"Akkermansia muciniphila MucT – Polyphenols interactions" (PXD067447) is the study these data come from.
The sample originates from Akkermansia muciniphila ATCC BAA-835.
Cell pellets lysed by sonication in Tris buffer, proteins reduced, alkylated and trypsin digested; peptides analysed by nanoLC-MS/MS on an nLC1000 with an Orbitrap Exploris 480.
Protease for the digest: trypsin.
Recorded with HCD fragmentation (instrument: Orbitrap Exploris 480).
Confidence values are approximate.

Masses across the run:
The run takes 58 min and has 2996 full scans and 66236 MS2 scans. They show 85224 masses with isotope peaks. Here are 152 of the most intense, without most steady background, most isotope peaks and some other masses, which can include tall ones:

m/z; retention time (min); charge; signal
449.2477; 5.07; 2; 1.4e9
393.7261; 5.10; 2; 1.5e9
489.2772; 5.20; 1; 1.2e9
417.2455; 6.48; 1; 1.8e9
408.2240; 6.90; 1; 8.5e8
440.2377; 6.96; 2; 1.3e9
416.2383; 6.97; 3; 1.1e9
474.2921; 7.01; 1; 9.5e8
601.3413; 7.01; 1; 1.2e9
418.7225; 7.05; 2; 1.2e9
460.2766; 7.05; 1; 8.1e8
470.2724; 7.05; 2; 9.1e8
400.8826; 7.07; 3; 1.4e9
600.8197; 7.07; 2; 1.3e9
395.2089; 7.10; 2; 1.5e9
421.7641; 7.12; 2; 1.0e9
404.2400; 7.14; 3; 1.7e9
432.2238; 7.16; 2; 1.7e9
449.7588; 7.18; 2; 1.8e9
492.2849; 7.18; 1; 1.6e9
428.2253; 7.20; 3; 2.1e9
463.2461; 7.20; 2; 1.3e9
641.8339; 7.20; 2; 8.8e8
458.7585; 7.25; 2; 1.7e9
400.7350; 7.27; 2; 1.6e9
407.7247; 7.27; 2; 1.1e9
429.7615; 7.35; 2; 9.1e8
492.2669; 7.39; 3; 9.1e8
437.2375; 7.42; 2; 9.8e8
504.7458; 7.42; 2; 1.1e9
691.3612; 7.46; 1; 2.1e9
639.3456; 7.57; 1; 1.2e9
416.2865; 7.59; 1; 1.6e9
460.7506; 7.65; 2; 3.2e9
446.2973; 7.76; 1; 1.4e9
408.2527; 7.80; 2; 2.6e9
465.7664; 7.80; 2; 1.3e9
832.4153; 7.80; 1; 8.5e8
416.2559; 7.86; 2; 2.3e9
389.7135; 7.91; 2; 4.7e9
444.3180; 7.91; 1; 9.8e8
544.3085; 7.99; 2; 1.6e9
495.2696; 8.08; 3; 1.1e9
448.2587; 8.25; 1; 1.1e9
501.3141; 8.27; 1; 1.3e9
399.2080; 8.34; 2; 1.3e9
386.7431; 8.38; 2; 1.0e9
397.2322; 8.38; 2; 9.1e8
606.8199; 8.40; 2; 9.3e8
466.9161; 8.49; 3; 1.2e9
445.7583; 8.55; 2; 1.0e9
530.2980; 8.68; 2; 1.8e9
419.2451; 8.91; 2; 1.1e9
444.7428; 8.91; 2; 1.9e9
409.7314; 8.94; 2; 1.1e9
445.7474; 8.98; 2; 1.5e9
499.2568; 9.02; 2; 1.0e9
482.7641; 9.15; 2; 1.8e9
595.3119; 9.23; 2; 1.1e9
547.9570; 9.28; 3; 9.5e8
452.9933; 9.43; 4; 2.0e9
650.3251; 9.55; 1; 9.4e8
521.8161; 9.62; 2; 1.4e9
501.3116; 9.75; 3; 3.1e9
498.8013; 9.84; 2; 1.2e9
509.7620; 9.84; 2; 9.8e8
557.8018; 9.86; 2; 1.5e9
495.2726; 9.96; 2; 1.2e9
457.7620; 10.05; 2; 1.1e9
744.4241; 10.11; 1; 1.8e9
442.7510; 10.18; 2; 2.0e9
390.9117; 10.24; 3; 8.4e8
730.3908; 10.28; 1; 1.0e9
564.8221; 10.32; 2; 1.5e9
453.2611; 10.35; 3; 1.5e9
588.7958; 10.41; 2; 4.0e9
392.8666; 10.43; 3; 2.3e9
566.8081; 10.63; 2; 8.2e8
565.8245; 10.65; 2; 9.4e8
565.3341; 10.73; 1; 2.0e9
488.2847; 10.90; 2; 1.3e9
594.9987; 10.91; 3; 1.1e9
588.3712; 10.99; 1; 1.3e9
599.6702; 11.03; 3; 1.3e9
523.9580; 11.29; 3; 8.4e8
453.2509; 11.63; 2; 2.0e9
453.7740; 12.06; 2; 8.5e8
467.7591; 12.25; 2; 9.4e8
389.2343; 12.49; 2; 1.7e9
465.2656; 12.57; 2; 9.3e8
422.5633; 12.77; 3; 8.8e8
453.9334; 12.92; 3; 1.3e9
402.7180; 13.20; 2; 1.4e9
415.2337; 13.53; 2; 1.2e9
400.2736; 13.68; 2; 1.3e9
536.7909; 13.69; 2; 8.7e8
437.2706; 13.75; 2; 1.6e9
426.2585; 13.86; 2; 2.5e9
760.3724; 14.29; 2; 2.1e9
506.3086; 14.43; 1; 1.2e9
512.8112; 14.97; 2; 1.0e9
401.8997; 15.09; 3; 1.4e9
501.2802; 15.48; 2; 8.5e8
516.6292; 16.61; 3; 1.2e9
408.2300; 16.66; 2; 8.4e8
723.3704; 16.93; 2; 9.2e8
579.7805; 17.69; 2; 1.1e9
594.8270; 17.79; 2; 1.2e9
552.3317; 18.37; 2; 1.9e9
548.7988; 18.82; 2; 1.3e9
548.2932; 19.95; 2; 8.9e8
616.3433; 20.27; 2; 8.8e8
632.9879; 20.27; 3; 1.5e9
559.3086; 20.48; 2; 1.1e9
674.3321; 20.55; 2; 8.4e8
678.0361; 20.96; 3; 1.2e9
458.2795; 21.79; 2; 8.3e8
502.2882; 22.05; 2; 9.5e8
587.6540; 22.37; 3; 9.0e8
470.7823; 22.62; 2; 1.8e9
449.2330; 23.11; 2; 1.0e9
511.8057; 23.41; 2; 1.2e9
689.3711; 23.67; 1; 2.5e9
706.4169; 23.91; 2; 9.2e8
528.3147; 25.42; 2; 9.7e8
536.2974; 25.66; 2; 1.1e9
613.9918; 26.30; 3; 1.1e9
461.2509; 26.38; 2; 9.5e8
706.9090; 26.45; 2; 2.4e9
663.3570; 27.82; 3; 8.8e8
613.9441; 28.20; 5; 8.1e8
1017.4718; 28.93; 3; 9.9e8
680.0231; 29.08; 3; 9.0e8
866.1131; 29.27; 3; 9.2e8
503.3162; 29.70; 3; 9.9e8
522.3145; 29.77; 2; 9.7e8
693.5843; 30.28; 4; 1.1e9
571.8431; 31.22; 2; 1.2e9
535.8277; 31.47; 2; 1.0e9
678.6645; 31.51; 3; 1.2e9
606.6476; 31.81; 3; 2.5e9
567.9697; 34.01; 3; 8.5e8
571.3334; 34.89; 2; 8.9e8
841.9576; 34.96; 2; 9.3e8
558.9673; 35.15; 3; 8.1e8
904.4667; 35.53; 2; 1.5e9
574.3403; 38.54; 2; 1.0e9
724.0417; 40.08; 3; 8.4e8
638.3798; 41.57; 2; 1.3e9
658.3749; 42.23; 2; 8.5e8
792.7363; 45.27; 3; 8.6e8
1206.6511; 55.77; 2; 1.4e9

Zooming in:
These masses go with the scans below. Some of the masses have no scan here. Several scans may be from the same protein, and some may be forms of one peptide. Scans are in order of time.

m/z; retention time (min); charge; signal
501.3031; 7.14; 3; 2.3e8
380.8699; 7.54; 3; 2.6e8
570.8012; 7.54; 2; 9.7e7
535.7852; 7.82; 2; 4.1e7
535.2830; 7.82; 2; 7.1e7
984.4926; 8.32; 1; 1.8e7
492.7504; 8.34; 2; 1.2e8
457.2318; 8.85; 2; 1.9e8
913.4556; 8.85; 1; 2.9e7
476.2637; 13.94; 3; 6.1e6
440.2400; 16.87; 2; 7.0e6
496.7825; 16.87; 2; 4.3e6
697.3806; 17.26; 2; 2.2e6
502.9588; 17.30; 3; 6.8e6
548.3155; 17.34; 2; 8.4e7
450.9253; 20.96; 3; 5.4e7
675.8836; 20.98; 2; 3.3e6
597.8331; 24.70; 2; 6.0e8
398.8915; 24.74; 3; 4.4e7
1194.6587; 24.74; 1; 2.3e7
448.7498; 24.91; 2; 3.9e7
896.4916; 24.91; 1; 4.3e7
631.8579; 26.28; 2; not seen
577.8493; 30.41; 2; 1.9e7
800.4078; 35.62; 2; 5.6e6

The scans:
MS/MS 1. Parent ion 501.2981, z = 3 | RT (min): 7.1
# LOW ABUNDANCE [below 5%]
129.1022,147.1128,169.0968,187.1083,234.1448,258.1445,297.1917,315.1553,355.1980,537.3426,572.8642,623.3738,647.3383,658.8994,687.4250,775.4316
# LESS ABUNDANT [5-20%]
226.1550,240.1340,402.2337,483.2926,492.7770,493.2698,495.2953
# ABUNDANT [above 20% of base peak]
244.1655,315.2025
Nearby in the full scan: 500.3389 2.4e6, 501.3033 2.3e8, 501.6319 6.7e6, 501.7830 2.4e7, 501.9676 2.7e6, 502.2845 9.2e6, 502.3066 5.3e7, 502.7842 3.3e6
Ions assigned:
* 147.1128 = y1
* 537.3426 = y10^2+
* 572.8642 = y11^2+
* 623.3738 = y12^2+
* 658.8994 = y13^2+
* 687.4250 = y14^2+
* 129.1022 = y1-H2O
* 315.2025 = y6-NH3^2+
* 495.2953 = precursor-H2O^3+
Suggested sequence: QGATAGTRLSKKGVK
Match confidence: strong, 90%
Alternatives: none in contention
Protein: Large ribosomal subunit protein bL36 (rpmJ, B2ULH4)

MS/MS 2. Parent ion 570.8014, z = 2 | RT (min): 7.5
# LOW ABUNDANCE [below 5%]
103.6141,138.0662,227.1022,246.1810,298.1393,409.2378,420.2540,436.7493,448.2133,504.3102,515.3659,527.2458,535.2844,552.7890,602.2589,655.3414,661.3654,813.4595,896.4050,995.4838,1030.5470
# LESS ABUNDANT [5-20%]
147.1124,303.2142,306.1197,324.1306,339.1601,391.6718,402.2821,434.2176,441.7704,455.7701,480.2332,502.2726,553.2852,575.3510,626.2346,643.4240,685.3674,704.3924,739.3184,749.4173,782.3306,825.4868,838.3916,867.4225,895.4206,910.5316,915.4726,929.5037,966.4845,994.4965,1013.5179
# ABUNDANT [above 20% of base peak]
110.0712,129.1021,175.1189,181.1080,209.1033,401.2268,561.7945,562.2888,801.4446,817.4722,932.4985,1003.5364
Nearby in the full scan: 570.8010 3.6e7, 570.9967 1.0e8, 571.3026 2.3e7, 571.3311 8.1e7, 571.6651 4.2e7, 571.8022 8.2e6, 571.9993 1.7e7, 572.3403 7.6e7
Ions assigned:
* 175.1189 = y1
* 303.2142 = y2
* 402.2821 = y3
* 515.3659 = y4
* 643.4240 = y5
* 817.4722 = y6
* 409.2378 = y6^2+
* 932.4985 = y7
* 1003.5364 = y8
* 502.2726 = y8^2+
* 209.1033 = b2
* 324.1306 = b3
* 626.2346 = b5
* 739.3184 = b6
* 838.3916 = b7
* 966.4845 = b8
* 915.4726 = y7-NH3
* 306.1197 = b3-H2O
* 181.1080 = a2
* 561.7945 = precursor-H2O^2+
* 562.2888 = precursor-NH3^2+
* 110.0712 = imm. H
Suggested sequence: HADC[Propionamide]QIVKR
Match confidence: strong, 90%
Alternatives: none in contention
Protein: Large ribosomal subunit protein bL36 (rpmJ, B2ULH4)

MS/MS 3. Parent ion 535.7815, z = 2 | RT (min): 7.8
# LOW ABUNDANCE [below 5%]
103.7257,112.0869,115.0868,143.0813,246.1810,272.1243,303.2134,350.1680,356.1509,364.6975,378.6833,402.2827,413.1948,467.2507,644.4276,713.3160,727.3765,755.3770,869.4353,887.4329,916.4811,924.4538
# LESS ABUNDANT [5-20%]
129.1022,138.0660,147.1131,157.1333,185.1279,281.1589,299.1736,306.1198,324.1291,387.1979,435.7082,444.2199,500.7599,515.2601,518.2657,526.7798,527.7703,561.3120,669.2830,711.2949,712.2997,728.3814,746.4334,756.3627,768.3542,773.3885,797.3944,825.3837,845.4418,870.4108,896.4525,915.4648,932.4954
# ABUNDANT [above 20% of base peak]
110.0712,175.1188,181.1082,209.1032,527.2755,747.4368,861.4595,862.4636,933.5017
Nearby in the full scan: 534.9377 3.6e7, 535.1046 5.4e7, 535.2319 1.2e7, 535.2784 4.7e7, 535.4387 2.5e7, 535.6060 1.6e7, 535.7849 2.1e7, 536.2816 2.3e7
Ions assigned:
* 175.1188 = y1
* 303.2134 = y2
* 402.2827 = y3
* 746.4334 = y6
* 861.4595 = y7
* 932.4954 = y8
* 209.1032 = b2
* 324.1291 = b3
* 915.4648 = y8-NH3
* 306.1198 = b3-H2O
* 181.1082 = a2
* 110.0712 = imm. H
* 112.0869 = imm. R-NH3
* 747.4368 = y6 isotope
* 862.4636 = y7 isotope
* 933.5017 = y8 isotope
Suggested sequence: HADCQIVKR with an M+1 precursor
Match confidence: very strong, 99%
Alternatives: none in contention
Protein: Large ribosomal subunit protein bL36 (rpmJ, B2ULH4)

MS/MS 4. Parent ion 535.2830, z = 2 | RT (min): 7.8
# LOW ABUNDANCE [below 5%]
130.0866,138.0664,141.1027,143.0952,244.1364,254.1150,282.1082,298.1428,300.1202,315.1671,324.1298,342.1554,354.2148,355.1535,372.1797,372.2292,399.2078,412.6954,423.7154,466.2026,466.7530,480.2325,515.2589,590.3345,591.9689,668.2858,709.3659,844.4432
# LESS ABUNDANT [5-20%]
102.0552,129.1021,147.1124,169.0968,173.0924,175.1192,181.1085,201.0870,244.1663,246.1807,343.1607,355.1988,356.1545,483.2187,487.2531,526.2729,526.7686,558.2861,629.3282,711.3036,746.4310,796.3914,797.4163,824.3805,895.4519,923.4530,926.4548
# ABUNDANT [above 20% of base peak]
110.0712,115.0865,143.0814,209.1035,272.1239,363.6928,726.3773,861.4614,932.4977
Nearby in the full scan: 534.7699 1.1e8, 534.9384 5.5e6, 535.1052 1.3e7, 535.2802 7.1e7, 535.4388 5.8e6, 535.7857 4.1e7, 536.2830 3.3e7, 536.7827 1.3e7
Against scan 2, the neutral mass is about 71.04 Da lighter. The peaks in common include scan 2's b2, b3 and y1. Shifted by that mass: scan 2's b6 to 668.2858, b8 to 895.4519, y6 to 746.4310, y7 to 861.4614, y8 to 932.4977.
Ions assigned:
* 175.1192 = y1
* 746.4310 = y6
* 861.4614 = y7
* 932.4977 = y8
* 466.7530 = y8^2+
* 209.1035 = b2
* 324.1298 = b3
* 668.2858 = b6
* 895.4519 = b8
* 844.4432 = y7-NH3
* 181.1085 = a2
* 526.2729 = precursor-H2O^2+
* 526.7686 = precursor-NH3^2+
* 110.0712 = imm. H
Suggested sequence: HADCQIVKR
Match confidence: very strong, 99%
Alternatives: none in contention
Protein: Large ribosomal subunit protein bL36 (rpmJ, B2ULH4)
Further peaks fit a co-eluting peptide: AAEAPAADQPK [z=2] - b2 143.0814, y1 147.1124, y2 244.1663, b3 272.1239, b4 343.1607, y4 487.2531, y5 558.2861, y6 629.3282, y7 726.3773, y8 797.4163, y9 926.4548

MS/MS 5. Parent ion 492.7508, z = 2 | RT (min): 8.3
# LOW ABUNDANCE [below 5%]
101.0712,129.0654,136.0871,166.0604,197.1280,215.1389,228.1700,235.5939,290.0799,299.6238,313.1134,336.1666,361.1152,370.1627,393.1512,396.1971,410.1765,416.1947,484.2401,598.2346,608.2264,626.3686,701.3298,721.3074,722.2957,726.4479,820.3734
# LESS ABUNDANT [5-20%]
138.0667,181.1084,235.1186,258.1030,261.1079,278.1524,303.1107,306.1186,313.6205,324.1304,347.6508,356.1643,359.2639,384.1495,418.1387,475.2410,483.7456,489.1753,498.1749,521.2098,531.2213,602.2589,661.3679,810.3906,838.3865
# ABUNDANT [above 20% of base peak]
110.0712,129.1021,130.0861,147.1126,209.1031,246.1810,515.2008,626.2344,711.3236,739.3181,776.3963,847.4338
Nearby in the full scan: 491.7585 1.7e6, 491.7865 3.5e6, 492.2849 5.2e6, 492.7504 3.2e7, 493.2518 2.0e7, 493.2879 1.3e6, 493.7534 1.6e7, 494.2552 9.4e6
Against scan 2, this peptide measures about 156.10 Da lighter. Shared peaks include that scan's b2, b3, b5, b6 and b7. Shifted by that mass: scan 2's y2 to 147.1126 (y1 here), y3 to 246.1810 (y2 here), y4 to 359.2639 (y3 here), y6 to 661.3679 (y5 here), y7 to 776.3963 (y6 here).
Ions assigned:
* 147.1126 = y1
* 246.1810 = y2
* 359.2639 = y3
* 661.3679 = y5
* 776.3963 = y6
* 847.4338 = y7
* 209.1031 = b2
* 324.1304 = b3
* 498.1749 = b4
* 626.2344 = b5
* 313.6205 = b5^2+
* 739.3181 = b6
* 370.1627 = b6^2+
* 838.3865 = b7
* 129.1021 = y1-H2O
* 130.0861 = y1-NH3
* 228.1700 = y2-H2O
* 306.1186 = b3-H2O
* 608.2264 = b5-H2O
* 721.3074 = b6-H2O
* 722.2957 = b6-NH3
* 820.3734 = b7-H2O
* 181.1084 = a2
* 711.3236 = a6
* 810.3906 = a7
* 483.7456 = precursor-H2O^2+
* 484.2401 = precursor-NH3^2+
* 290.0799 = internal DC[Propionamide]
* 303.1107 = internal C[Propionamide]Q
* 361.1152 = internal ADC[Propionamide]
* 416.1947 = internal C[Propionamide]QI
* 418.1387 = internal DC[Propionamide]Q
* 489.1753 = internal ADC[Propionamide]Q
* 531.2213 = internal DC[Propionamide]QI
* 101.0712 = imm. Q
* 110.0712 = imm. H
Suggested sequence: HADC[Propionamide]QIVK
Match confidence: strong, 90%
Alternatives: none in contention
Protein: Large ribosomal subunit protein bL36 (rpmJ, B2ULH4)

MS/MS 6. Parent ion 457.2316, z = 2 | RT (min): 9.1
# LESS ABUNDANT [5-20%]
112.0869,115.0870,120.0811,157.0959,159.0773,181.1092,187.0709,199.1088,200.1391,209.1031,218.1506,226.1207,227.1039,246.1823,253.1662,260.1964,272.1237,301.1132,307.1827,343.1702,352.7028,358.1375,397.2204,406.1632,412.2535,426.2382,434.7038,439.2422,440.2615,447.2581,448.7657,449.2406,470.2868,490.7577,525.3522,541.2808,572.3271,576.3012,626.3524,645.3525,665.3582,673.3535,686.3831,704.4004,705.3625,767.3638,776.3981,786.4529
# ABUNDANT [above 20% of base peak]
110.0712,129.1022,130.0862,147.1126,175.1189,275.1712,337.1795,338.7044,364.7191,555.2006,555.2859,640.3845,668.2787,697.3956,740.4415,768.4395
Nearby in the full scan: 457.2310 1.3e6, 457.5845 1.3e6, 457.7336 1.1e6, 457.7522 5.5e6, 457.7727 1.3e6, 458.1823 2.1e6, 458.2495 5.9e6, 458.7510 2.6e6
Relative to scan 5, this peptide measures about 71.04 Da lighter. Recurring here: that scan's b2, y1 and y2. Moved by the same mass: that scan's b5 to 555.2006, b6 to 668.2787, b7 to 767.3638, y6 to 705.3625, y7 to 776.3981.
Ions assigned:
* 147.1126 = y1
* 246.1823 = y2
* 705.3625 = y6
* 776.3981 = y7
* 209.1031 = b2
* 555.2006 = b5
* 668.2787 = b6
* 767.3638 = b7
* 129.1022 = y1-H2O
* 130.0862 = y1-NH3
* 181.1092 = a2
* 110.0712 = imm. H
Suggested sequence: HADCQIVK
Match confidence: very strong, 99%
Alternatives: none in contention
Protein: Large ribosomal subunit protein bL36 (rpmJ, B2ULH4)

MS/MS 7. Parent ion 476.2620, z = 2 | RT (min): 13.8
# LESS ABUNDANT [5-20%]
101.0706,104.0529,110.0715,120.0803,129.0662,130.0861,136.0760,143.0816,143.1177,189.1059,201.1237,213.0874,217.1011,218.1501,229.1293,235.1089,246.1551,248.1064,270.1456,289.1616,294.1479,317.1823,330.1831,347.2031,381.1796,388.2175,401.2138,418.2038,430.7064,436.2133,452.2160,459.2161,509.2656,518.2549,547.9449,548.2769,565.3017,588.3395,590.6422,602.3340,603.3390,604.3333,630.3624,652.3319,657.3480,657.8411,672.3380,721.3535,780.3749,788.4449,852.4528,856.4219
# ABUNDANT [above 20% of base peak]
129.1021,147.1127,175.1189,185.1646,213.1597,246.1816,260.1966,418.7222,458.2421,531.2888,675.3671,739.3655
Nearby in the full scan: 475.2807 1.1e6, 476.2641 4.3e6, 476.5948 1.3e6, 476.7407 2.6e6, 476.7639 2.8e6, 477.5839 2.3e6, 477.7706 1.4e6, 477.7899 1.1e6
Ions assigned:
* 147.1127 = y1
* 294.1479 = y2
* 381.1796 = y3
* 452.2160 = y4
* 565.3017 = y5
* 652.3319 = y6
* 739.3655 = y7
* 852.4528 = y8
* 213.1597 = b2
* 129.1021 = y1-H2O
* 130.0861 = y1-NH3
* 317.1823 = y3-CH4SO
* 388.2175 = y4-CH4SO
* 548.2769 = y5-NH3
* 675.3671 = y7-CH4SO
* 721.3535 = y7-H2O
* 185.1646 = a2
* 104.0529 = imm. M
Suggested sequence: VLSSLASM[Oxidation]K
Match confidence: very strong, 99%
Alternatives: none in contention
Protein: Large ribosomal subunit protein bL36 (rpmJ, B2ULH4)

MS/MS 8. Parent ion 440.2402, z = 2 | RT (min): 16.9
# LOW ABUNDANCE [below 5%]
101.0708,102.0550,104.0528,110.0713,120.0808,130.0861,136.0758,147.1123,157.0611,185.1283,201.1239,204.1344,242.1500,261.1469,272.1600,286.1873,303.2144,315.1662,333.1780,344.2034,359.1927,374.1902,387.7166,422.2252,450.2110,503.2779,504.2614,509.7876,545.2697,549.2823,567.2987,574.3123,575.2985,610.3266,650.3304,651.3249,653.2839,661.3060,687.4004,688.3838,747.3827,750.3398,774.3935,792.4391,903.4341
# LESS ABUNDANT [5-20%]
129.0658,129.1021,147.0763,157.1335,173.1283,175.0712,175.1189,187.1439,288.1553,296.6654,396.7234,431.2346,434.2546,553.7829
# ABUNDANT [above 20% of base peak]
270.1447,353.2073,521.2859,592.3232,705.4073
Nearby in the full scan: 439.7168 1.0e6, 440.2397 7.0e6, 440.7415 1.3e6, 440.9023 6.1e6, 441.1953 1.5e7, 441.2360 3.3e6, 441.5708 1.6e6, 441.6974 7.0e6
Ions assigned:
* 175.1189 = y1
* 303.2144 = y2
* 434.2546 = y3
* 521.2859 = y4
* 261.1469 = y4^2+
* 592.3232 = y5
* 296.6654 = y5^2+
* 705.4073 = y6
* 353.2073 = y6^2+
* 792.4391 = y7
* 396.7234 = y7^2+
* 175.0712 = b2
* 288.1553 = b3
* 359.1927 = b4
* 286.1873 = y2-NH3
* 503.2779 = y4-H2O
* 504.2614 = y4-NH3
* 574.3123 = y5-H2O
* 575.2985 = y5-NH3
* 687.4004 = y6-H2O
* 688.3838 = y6-NH3
* 344.2034 = y6-H2O^2+
* 387.7166 = y7-H2O^2+
* 157.0611 = b2-H2O
* 270.1447 = b3-H2O
* 147.0763 = a2
* 431.2346 = precursor-H2O^2+
* 157.1335 = internal LA-CO
* 173.1283 = internal SL-CO
* 185.1283 = internal LA
* 201.1239 = internal SL
* 272.1600 = internal SLA
* 104.0528 = imm. M
Suggested sequence: SSLASMKR
Match confidence: very strong, 99%
Alternatives: none in contention
Protein: Large ribosomal subunit protein bL36 (rpmJ, B2ULH4)

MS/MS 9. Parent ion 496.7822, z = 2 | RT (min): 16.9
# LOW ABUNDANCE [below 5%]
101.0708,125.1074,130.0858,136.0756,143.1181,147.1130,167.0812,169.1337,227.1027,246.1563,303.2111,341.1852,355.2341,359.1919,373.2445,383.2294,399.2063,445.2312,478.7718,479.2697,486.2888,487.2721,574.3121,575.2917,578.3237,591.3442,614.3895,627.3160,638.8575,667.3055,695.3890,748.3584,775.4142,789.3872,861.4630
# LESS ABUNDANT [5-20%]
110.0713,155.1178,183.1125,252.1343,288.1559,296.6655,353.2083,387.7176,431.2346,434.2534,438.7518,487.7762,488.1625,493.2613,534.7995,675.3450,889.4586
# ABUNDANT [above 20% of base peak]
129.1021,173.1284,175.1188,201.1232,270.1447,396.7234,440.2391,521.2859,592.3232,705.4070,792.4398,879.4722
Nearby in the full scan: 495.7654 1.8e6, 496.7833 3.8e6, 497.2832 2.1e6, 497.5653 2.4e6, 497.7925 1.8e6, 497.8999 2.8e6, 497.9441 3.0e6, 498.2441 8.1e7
Compared with scan 8, this peptide measures about 113.08 Da heavier. The two peak together, so the shorter may have broken off the longer in the ion source. Shared peaks include scan 8's y3, y4, y5, y5^2+, y6, y6^2+, y7 and y7^2+. Moved by the same mass: that scan's b2 to 288.1559 (b3 here).
Ions assigned:
* 175.1188 = y1
* 303.2111 = y2
* 434.2534 = y3
* 521.2859 = y4
* 592.3232 = y5
* 296.6655 = y5^2+
* 705.4070 = y6
* 353.2083 = y6^2+
* 792.4398 = y7
* 396.7234 = y7^2+
* 879.4722 = y8
* 440.2391 = y8^2+
* 201.1232 = b2
* 288.1559 = b3
* 574.3121 = y5-H2O
* 575.2917 = y5-NH3
* 775.4142 = y7-NH3
* 387.7176 = y7-H2O^2+
* 861.4630 = y8-H2O
* 431.2346 = y8-H2O^2+
* 183.1125 = b2-H2O
* 270.1447 = b3-H2O
* 383.2294 = b4-H2O
* 173.1284 = a2
* 487.7762 = precursor-H2O^2+
* 359.1919 = internal SSLA
Suggested sequence: LSSLASMKR
Match confidence: very strong, 99%
Alternatives: none in contention
Protein: Large ribosomal subunit protein bL36 (rpmJ, B2ULH4)

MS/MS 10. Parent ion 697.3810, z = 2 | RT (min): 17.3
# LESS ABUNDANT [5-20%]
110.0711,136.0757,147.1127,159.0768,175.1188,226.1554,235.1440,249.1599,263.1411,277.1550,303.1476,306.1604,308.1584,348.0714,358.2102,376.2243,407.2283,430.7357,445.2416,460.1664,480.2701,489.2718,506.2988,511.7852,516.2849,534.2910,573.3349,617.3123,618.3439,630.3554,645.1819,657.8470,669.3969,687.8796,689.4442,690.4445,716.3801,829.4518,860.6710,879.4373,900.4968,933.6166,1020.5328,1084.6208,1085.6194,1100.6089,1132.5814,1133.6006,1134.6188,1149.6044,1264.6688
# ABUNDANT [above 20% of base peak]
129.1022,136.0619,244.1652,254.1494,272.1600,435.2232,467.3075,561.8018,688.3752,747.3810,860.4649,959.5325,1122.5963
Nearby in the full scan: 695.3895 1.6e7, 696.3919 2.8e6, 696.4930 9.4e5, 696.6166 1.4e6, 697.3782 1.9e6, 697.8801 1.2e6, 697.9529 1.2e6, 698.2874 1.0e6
Ions assigned:
* 147.1127 = y1
* 244.1652 = y2
* 358.2102 = y3
* 445.2416 = y4
* 573.3349 = y5
* 747.3810 = y6
* 860.4649 = y7
* 430.7357 = y7^2+
* 959.5325 = y8
* 480.2701 = y8^2+
* 1122.5963 = y9
* 561.8018 = y9^2+
* 618.3439 = y10^2+
* 159.0768 = b2
* 272.1600 = b3
* 435.2232 = b4
* 534.2910 = b5
* 129.1022 = y1-H2O
* 226.1554 = y2-H2O
* 254.1494 = b3-H2O
* 516.2849 = b5-H2O
* 1132.5814 = b10-H2O
* 407.2283 = a4
* 506.2988 = a5
* 688.3752 = precursor-H2O^2+
* 235.1440 = internal YV-CO
* 249.1599 = internal LY-CO
* 263.1411 = internal YV
* 277.1550 = internal LY
* 303.1476 = internal C[Propionamide]K
* 376.2243 = internal LYV
* 136.0757 = imm. Y
Suggested sequence: GTLYVIC[Propionamide]KSNPK
Match confidence: strong, 90%
Alternatives: none in contention
Protein: Large ribosomal subunit protein bL36 (rpmJ, B2ULH4)

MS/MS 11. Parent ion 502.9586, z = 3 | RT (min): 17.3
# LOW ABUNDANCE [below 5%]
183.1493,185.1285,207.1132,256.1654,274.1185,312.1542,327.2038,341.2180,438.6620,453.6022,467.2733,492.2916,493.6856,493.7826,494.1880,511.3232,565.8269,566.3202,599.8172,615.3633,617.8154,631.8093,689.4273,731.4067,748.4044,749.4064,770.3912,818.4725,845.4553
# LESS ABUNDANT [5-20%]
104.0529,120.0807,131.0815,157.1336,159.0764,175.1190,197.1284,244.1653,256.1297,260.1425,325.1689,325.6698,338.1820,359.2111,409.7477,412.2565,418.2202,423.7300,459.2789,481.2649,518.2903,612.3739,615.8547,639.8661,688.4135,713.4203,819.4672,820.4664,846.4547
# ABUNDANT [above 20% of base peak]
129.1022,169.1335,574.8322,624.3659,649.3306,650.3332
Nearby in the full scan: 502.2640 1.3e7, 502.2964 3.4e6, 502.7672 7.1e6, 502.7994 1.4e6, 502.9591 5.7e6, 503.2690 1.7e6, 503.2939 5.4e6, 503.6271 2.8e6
Ions assigned:
* 175.1190 = y1
* 518.2903 = y9^2+
* 574.8322 = y10^2+
* 624.3659 = y11^2+
* 688.4135 = y12^2+
* 459.2789 = y12^3+
* 260.1425 = b2
* 359.2111 = b3
* 565.8269 = y10-H2O^2+
* 566.3202 = y10-NH3^2+
* 615.3633 = y11-H2O^2+
* 615.8547 = y11-NH3^2+
* 104.0529 = imm. M
Suggested sequence: MKVLSSLASMKRR
Match confidence: strong, 90%
Alternatives: none in contention
Protein: Large ribosomal subunit protein bL36 (rpmJ, B2ULH4)

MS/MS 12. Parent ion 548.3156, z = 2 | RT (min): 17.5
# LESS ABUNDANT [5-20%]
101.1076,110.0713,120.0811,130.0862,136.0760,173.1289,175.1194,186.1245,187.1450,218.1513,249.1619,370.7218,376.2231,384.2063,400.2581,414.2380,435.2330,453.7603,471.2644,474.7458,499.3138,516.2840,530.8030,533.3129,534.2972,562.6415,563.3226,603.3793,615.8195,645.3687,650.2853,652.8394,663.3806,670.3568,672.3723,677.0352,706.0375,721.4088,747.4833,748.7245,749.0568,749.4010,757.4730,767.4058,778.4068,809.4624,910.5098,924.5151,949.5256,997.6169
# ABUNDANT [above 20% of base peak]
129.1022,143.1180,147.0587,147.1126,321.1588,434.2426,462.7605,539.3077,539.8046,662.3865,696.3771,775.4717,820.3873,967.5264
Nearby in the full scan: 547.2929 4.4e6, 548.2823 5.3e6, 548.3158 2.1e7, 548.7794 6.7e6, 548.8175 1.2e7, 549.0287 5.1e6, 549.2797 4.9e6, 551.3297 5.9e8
Ions assigned:
* 147.1126 = y1
* 321.1588 = y2
* 434.2426 = y3
* 533.3129 = y4
* 696.3771 = y5
* 809.4624 = y6
* 910.5098 = y7
* 967.5264 = y8
* 186.1245 = b2
* 400.2581 = b4
* 563.3226 = b5
* 662.3865 = b6
* 775.4717 = b7
* 949.5256 = b8
* 129.1022 = y1-H2O
* 130.0862 = y1-NH3
* 516.2840 = y4-NH3
* 645.3687 = b6-NH3
* 757.4730 = b7-H2O
* 101.1076 = a1
* 747.4833 = a7
* 539.3077 = precursor-H2O^2+
* 539.8046 = precursor-NH3^2+
* 376.2231 = internal LYV
* 136.0760 = imm. Y
Suggested sequence: KGTLYVIC[Propionamide]K
Match confidence: moderate, 75%
Alternatives: none in contention
Protein: Large ribosomal subunit protein bL36 (rpmJ, B2ULH4), if the peptide is right

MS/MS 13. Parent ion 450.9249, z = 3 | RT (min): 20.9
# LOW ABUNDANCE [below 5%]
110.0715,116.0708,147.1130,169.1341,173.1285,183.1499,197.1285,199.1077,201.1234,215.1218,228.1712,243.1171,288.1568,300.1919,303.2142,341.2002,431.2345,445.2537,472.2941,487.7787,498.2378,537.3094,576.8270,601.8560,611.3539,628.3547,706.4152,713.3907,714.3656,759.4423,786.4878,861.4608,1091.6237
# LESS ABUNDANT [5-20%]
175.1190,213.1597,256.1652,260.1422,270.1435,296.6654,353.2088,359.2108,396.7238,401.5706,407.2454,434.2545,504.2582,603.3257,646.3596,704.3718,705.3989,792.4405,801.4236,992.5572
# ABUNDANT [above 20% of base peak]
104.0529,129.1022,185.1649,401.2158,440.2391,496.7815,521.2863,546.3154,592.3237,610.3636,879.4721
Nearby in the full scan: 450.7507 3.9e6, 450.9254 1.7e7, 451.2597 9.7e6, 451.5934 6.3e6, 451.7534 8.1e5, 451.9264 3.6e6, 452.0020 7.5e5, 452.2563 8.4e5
Compared with scan 11, the neutral mass is about 156.10 Da lighter. Recurring here: scan 11's b2, b3 and y1. Shifted by that mass, divided by the ion's charge: that scan's y9^2+ to 440.2391 (y8^2+ here), y10^2+ to 496.7815 (y9^2+ here), y11^2+ to 546.3154 (y10^2+ here), y12^2+ to 610.3636 (y11^2+ here), y12^3+ to 407.2454 (y11^3+ here).
Ions assigned:
* 175.1190 = y1
* 303.2142 = y2
* 434.2545 = y3
* 521.2863 = y4
* 592.3237 = y5
* 296.6654 = y5^2+
* 353.2088 = y6^2+
* 792.4405 = y7
* 396.7238 = y7^2+
* 879.4721 = y8
* 440.2391 = y8^2+
* 992.5572 = y9
* 496.7815 = y9^2+
* 1091.6237 = y10
* 546.3154 = y10^2+
* 610.3636 = y11^2+
* 407.2454 = y11^3+
* 260.1422 = b2
* 359.2108 = b3
* 472.2941 = b4
* 646.3596 = b6
* 759.4423 = b7
* 504.2582 = y4-NH3
* 861.4608 = y8-H2O
* 431.2345 = y8-H2O^2+
* 487.7787 = y9-H2O^2+
* 537.3094 = y10-H2O^2+
* 601.8560 = y11-NH3^2+
* 243.1171 = b2-NH3
* 341.2002 = b3-H2O
* 628.3547 = b6-H2O
* 445.2537 = precursor-NH3^3+
* 173.1285 = internal LS-CO
* 185.1649 = internal VL-CO
* 201.1234 = internal LS
* 213.1597 = internal VL
* 228.1712 = internal KV
* 270.1435 = internal LSS-H2O
* 288.1568 = internal LSS
* 300.1919 = internal VLS
* 104.0529 = imm. M
Suggested sequence: MKVLSSLASMKR
Match confidence: very strong, 99%
Alternatives: none in contention
Protein: Large ribosomal subunit protein bL36 (rpmJ, B2ULH4)

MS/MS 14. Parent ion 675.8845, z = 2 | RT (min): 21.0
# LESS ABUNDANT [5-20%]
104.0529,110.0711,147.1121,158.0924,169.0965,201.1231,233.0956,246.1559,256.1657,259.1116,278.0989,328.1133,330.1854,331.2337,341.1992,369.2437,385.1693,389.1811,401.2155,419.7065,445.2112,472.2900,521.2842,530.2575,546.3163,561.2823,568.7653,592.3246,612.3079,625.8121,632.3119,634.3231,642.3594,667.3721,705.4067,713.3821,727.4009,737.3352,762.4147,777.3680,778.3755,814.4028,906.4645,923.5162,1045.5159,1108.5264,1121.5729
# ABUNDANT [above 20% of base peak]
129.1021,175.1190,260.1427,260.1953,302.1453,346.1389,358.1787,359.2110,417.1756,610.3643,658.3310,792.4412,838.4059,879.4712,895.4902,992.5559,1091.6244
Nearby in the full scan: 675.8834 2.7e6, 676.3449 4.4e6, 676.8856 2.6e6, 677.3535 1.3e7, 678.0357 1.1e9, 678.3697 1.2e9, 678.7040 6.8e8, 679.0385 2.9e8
Same neutral mass as scan 13, at another charge and at about the same time. Recurring here: that scan's y4, y5, y7, y8, y9, y10, y10^2+ and y11^2+.
Ions assigned:
* 175.1190 = y1
* 521.2842 = y4
* 592.3246 = y5
* 705.4067 = y6
* 792.4412 = y7
* 879.4712 = y8
* 992.5559 = y9
* 1091.6244 = y10
* 546.3163 = y10^2+
* 610.3643 = y11^2+
* 260.1427 = b2
* 359.2110 = b3
* 472.2900 = b4
* 158.0924 = y1-NH3
* 341.1992 = b3-H2O
* 667.3721 = precursor-NH3^2+
* 201.1231 = internal LS
* 104.0529 = imm. M
Suggested sequence: MKVLSSLASMKR
Match confidence: very strong, 99%
Alternatives: none in contention
Protein: Large ribosomal subunit protein bL36 (rpmJ, B2ULH4)

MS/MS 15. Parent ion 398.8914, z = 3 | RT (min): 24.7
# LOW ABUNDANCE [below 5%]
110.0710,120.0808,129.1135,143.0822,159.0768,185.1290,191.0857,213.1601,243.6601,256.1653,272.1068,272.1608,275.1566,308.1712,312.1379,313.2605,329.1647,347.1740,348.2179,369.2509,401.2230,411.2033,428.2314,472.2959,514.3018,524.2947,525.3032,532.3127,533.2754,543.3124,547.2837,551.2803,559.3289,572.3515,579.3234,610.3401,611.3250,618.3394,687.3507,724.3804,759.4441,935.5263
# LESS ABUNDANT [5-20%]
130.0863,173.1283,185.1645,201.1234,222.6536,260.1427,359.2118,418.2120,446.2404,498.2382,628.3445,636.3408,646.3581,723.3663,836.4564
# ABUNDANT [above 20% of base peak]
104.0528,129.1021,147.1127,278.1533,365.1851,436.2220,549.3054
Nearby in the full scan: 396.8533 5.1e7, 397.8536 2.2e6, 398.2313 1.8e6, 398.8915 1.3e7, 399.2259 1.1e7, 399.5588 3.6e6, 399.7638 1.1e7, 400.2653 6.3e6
Compared with scan 13, this peptide measures about 156.10 Da lighter. Shared peaks include that scan's b2, b3, b4, b6 and b7. Moved by the same mass, divided by the ion's charge: scan 13's y2 to 147.1127 (y1 here), y3 to 278.1533 (y2 here), y4 to 365.1851 (y3 here), y5 to 436.2220 (y4 here), y6^2+ to 275.1566 (y5^2+ here).
Ions assigned:
* 147.1127 = y1
* 278.1533 = y2
* 365.1851 = y3
* 436.2220 = y4
* 549.3054 = y5
* 275.1566 = y5^2+
* 636.3408 = y6
* 723.3663 = y7
* 836.4564 = y8
* 935.5263 = y9
* 532.3127 = y10^2+
* 260.1427 = b2
* 359.2118 = b3
* 472.2959 = b4
* 559.3289 = b5
* 646.3581 = b6
* 759.4441 = b7
* 129.1021 = y1-H2O
* 130.0863 = y1-NH3
* 347.1740 = y3-H2O
* 418.2120 = y4-H2O
* 628.3445 = b6-H2O
* 159.0768 = internal AS
* 173.1283 = internal LS-CO
* 185.1290 = internal LA
* 185.1645 = internal VL-CO
* 201.1234 = internal LS
* 213.1601 = internal VL
* 272.1608 = internal SLA
* 104.0528 = imm. M
Suggested sequence: MKVLSSLASMK
Match confidence: very strong, 99%
Alternatives: none in contention
Protein: Large ribosomal subunit protein bL36 (rpmJ, B2ULH4)

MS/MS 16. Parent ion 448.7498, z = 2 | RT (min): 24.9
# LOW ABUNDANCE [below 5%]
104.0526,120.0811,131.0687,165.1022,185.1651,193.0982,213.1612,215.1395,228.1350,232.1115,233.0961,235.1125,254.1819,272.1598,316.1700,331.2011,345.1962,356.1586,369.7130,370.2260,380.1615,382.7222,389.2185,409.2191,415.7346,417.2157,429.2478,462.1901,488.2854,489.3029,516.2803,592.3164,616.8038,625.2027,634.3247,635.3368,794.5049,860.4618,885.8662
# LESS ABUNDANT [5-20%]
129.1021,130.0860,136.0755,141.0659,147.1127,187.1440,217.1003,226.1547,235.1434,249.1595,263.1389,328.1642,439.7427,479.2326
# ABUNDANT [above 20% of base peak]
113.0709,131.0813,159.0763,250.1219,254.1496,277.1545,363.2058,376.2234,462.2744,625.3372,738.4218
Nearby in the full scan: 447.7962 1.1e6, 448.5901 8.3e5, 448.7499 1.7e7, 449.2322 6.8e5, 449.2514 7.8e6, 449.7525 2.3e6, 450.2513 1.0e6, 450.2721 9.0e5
Compared with scan 10, this peptide measures about 497.26 Da lighter. Shared peaks include scan 10's b2, b3 and y1. Moved by the same mass, divided by the ion's charge: scan 10's y6 to 250.1219 (y2 here), y7 to 363.2058 (y3 here), y8 to 462.2744 (y4 here), y9 to 625.3372 (y5 here), y10^2+ to 369.7130 (y6^2+ here).
Ions assigned:
* 147.1127 = y1
* 250.1219 = y2
* 363.2058 = y3
* 462.2744 = y4
* 625.3372 = y5
* 738.4218 = y6
* 369.7130 = y6^2+
* 159.0763 = b2
* 272.1598 = b3
* 129.1021 = y1-H2O
* 130.0860 = y1-NH3
* 232.1115 = y2-H2O
* 233.0961 = y2-NH3
* 345.1962 = y3-H2O
* 141.0659 = b2-H2O
* 254.1496 = b3-H2O
* 417.2157 = b4-H2O
* 516.2803 = b5-H2O
* 131.0813 = a2
* 439.7427 = precursor-H2O^2+
* 185.1651 = internal VI-CO
* 187.1440 = internal TL-CO
* 213.1612 = internal VI
* 215.1395 = internal TL
* 217.1003 = internal IC
* 235.1434 = internal YV-CO
* 249.1595 = internal LY-CO
* 263.1389 = internal YV
* 277.1545 = internal LY
* 316.1700 = internal VIC
* 376.2234 = internal LYV
* 479.2326 = internal YVIC
* 489.3029 = internal LYVI
* 136.0755 = imm. Y
Suggested sequence: GTLYVICK
Match confidence: very strong, 99%
Alternatives: none in contention
Protein: Large ribosomal subunit protein bL36 (rpmJ, B2ULH4)

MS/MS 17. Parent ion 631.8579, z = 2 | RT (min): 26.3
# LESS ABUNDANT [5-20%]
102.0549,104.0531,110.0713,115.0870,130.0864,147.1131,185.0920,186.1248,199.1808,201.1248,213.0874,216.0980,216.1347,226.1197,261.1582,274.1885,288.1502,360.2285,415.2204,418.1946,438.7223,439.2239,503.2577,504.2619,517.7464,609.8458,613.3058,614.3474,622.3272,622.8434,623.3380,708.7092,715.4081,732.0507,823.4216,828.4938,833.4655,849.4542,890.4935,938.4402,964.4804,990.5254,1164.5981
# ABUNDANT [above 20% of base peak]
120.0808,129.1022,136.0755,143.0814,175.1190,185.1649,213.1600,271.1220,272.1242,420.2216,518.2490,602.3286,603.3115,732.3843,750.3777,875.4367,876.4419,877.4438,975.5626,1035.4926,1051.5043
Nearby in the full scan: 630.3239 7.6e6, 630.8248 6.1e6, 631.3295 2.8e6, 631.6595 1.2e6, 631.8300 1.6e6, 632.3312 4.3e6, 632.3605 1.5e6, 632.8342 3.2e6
Ions assigned:
* 175.1190 = y1
* 602.3286 = y6
* 715.4081 = y7
* 828.4938 = y8
* 975.5626 = y9
* 288.1502 = b2
* 833.4655 = b7
* 890.4935 = b8
* 271.1220 = b2-NH3
* 418.1946 = b3-NH3
* 622.8434 = precursor-H2O^2+
* 623.3380 = precursor-NH3^2+
* 104.0531 = imm. M
* 120.0808 = imm. F
Suggested sequence: MRFLITAGPTR
Match confidence: very strong, 99%
Alternatives: none in contention
Protein: Phosphopantothenate--cysteine ligase (Amuc_0471, B2UNT9)
Further peaks fit a co-eluting peptide: VISDVFGADAAAK [z=2] - y1 147.1131, b2 213.1600, b4 415.2204, y7 603.3115, y8 750.3777, y10 964.4804, y11 1051.5043

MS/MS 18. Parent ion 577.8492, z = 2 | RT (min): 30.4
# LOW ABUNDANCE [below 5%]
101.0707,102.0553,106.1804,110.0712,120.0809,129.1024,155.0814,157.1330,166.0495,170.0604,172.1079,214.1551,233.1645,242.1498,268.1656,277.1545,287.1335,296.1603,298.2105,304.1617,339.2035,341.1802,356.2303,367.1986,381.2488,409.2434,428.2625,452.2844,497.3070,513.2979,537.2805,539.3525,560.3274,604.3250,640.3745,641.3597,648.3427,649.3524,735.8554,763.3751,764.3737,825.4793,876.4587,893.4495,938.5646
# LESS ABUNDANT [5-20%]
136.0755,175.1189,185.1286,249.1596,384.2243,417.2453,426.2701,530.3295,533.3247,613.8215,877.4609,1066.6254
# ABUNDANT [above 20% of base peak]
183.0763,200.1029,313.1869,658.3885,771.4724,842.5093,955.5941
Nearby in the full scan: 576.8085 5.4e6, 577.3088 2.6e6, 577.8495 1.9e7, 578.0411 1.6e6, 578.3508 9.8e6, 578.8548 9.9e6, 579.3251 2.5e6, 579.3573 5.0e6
Ions assigned:
* 175.1189 = y1
* 304.1617 = y2
* 417.2453 = y3
* 530.3295 = y4
* 658.3885 = y5
* 771.4724 = y6
* 842.5093 = y7
* 955.5941 = y8
* 200.1029 = b2
* 313.1869 = b3
* 384.2243 = b4
* 497.3070 = b5
* 287.1335 = y2-NH3
* 513.2979 = y4-NH3
* 640.3745 = y5-H2O
* 641.3597 = y5-NH3
* 825.4793 = y7-NH3
* 938.5646 = y8-NH3
* 1066.6254 = y9-NH3
* 533.3247 = y9-H2O^2+
* 183.0763 = b2-NH3
* 296.1603 = b3-NH3
* 367.1986 = b4-NH3
* 172.1079 = a2
* 356.2303 = a4
* 157.1330 = internal IA-CO
* 185.1286 = internal IA
* 214.1551 = internal QI-CO
* 242.1498 = internal QI
* 298.2105 = internal IAL
* 426.2701 = internal QIAL
* 101.0707 = imm. Q
* 102.0553 = imm. E
Suggested sequence: AQIALQIIER
Match confidence: very strong, 99%
Alternatives: none in contention
Protein: Phosphopantothenate--cysteine ligase (Amuc_0471, B2UNT9)
Further peaks fit a co-eluting peptide: YLLDGYGVPR [z=2] - b2 277.1545, y4 428.2625, y6 648.3427, y7 763.3751, y8 876.4587

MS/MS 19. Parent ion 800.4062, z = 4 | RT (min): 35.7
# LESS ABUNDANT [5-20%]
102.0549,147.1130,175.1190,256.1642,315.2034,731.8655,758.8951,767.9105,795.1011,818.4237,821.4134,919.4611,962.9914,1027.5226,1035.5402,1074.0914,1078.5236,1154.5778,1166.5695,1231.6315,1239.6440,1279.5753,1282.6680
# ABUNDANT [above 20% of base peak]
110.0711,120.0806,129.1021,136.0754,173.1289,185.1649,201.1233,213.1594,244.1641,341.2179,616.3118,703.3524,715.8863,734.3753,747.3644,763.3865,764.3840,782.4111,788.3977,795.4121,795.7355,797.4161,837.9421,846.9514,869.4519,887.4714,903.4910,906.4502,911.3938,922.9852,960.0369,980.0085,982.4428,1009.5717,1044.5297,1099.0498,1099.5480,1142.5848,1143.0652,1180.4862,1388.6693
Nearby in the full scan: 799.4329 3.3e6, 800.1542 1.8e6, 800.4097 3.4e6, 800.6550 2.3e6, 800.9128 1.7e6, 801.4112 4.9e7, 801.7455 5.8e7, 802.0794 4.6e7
Ions assigned:
* 147.1130 = y1
* 244.1641 = y2
* 315.2034 = y3
* 715.8863 = y12^2+
* 797.4161 = y13^2+
* 846.9514 = y14^2+
* 903.4910 = y15^2+
* 960.0369 = y16^2+
* 1009.5717 = y17^2+
* 1074.0914 = y18^2+
* 1282.6680 = y22^2+
* 1180.4862 = b11
* 129.1021 = y1-H2O
* 837.9421 = y14-H2O^2+
* 102.0549 = imm. E
* 120.0806 = imm. F
* 136.0754 = imm. Y
Suggested sequence: SDIGFNSSENEVLLVYPDRTEFLEKAPK with an M+1 precursor
Match confidence: moderate, 80%
Alternatives: none in contention
Protein: Phosphopantothenate--cysteine ligase (Amuc_0471, B2UNT9), if the peptide is right

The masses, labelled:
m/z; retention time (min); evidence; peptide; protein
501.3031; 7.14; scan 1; QGATAGTRLSKKGVK; rpmJ
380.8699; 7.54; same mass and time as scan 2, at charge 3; HADC[Propionamide]QIVKR; rpmJ
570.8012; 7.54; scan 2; HADC[Propionamide]QIVKR; rpmJ
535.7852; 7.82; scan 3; HADCQIVKR with an M+1 precursor; rpmJ
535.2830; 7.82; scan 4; HADCQIVKR; rpmJ
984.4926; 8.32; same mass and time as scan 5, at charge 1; HADC[Propionamide]QIVK; rpmJ
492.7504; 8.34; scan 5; HADC[Propionamide]QIVK; rpmJ
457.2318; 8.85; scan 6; HADCQIVK; rpmJ
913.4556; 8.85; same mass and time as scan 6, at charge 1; HADCQIVK; rpmJ
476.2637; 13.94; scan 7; VLSSLASM[Oxidation]K; rpmJ
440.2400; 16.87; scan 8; SSLASMKR; rpmJ
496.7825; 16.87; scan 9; LSSLASMKR; rpmJ
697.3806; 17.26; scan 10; GTLYVIC[Propionamide]KSNPK; rpmJ
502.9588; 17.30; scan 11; MKVLSSLASMKRR; rpmJ
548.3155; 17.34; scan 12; KGTLYVIC[Propionamide]K (uncertain); rpmJ, if the peptide is right
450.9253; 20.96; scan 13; MKVLSSLASMKR; rpmJ
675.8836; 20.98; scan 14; MKVLSSLASMKR; rpmJ
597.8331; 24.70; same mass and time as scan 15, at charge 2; MKVLSSLASMK; rpmJ
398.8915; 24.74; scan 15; MKVLSSLASMK; rpmJ
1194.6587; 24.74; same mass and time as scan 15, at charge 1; MKVLSSLASMK; rpmJ
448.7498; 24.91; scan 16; GTLYVICK; rpmJ
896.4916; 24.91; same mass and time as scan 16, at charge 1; GTLYVICK; rpmJ
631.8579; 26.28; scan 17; MRFLITAGPTR; Phosphopantothenate--cysteine ligase (B2UNT9)
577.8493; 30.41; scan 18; AQIALQIIER; Phosphopantothenate--cysteine ligase (B2UNT9)
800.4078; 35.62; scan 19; SDIGFNSSENEVLLVYPDRTEFLEKAPK with an M+1 precursor (uncertain); Phosphopantothenate--cysteine ligase (B2UNT9), if the peptide is right

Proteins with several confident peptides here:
- Scans 1, 2, 3, 4, 5, 6, 7, 8, 9, 10, 11, 13, 14, 15 and 16: 11 peptides of Large ribosomal subunit protein bL36 (rpmJ, B2ULH4). These scans cover residues 91-112, 114-125 and 130-144 of its 144 residues. Scan 12 may belong here too.
- Scans 17 and 18: 2 peptides of Phosphopantothenate--cysteine ligase (Amuc_0471, B2UNT9). These scans cover residues 4-14 and 198-207 of its 227 residues. Scan 19 may belong here too.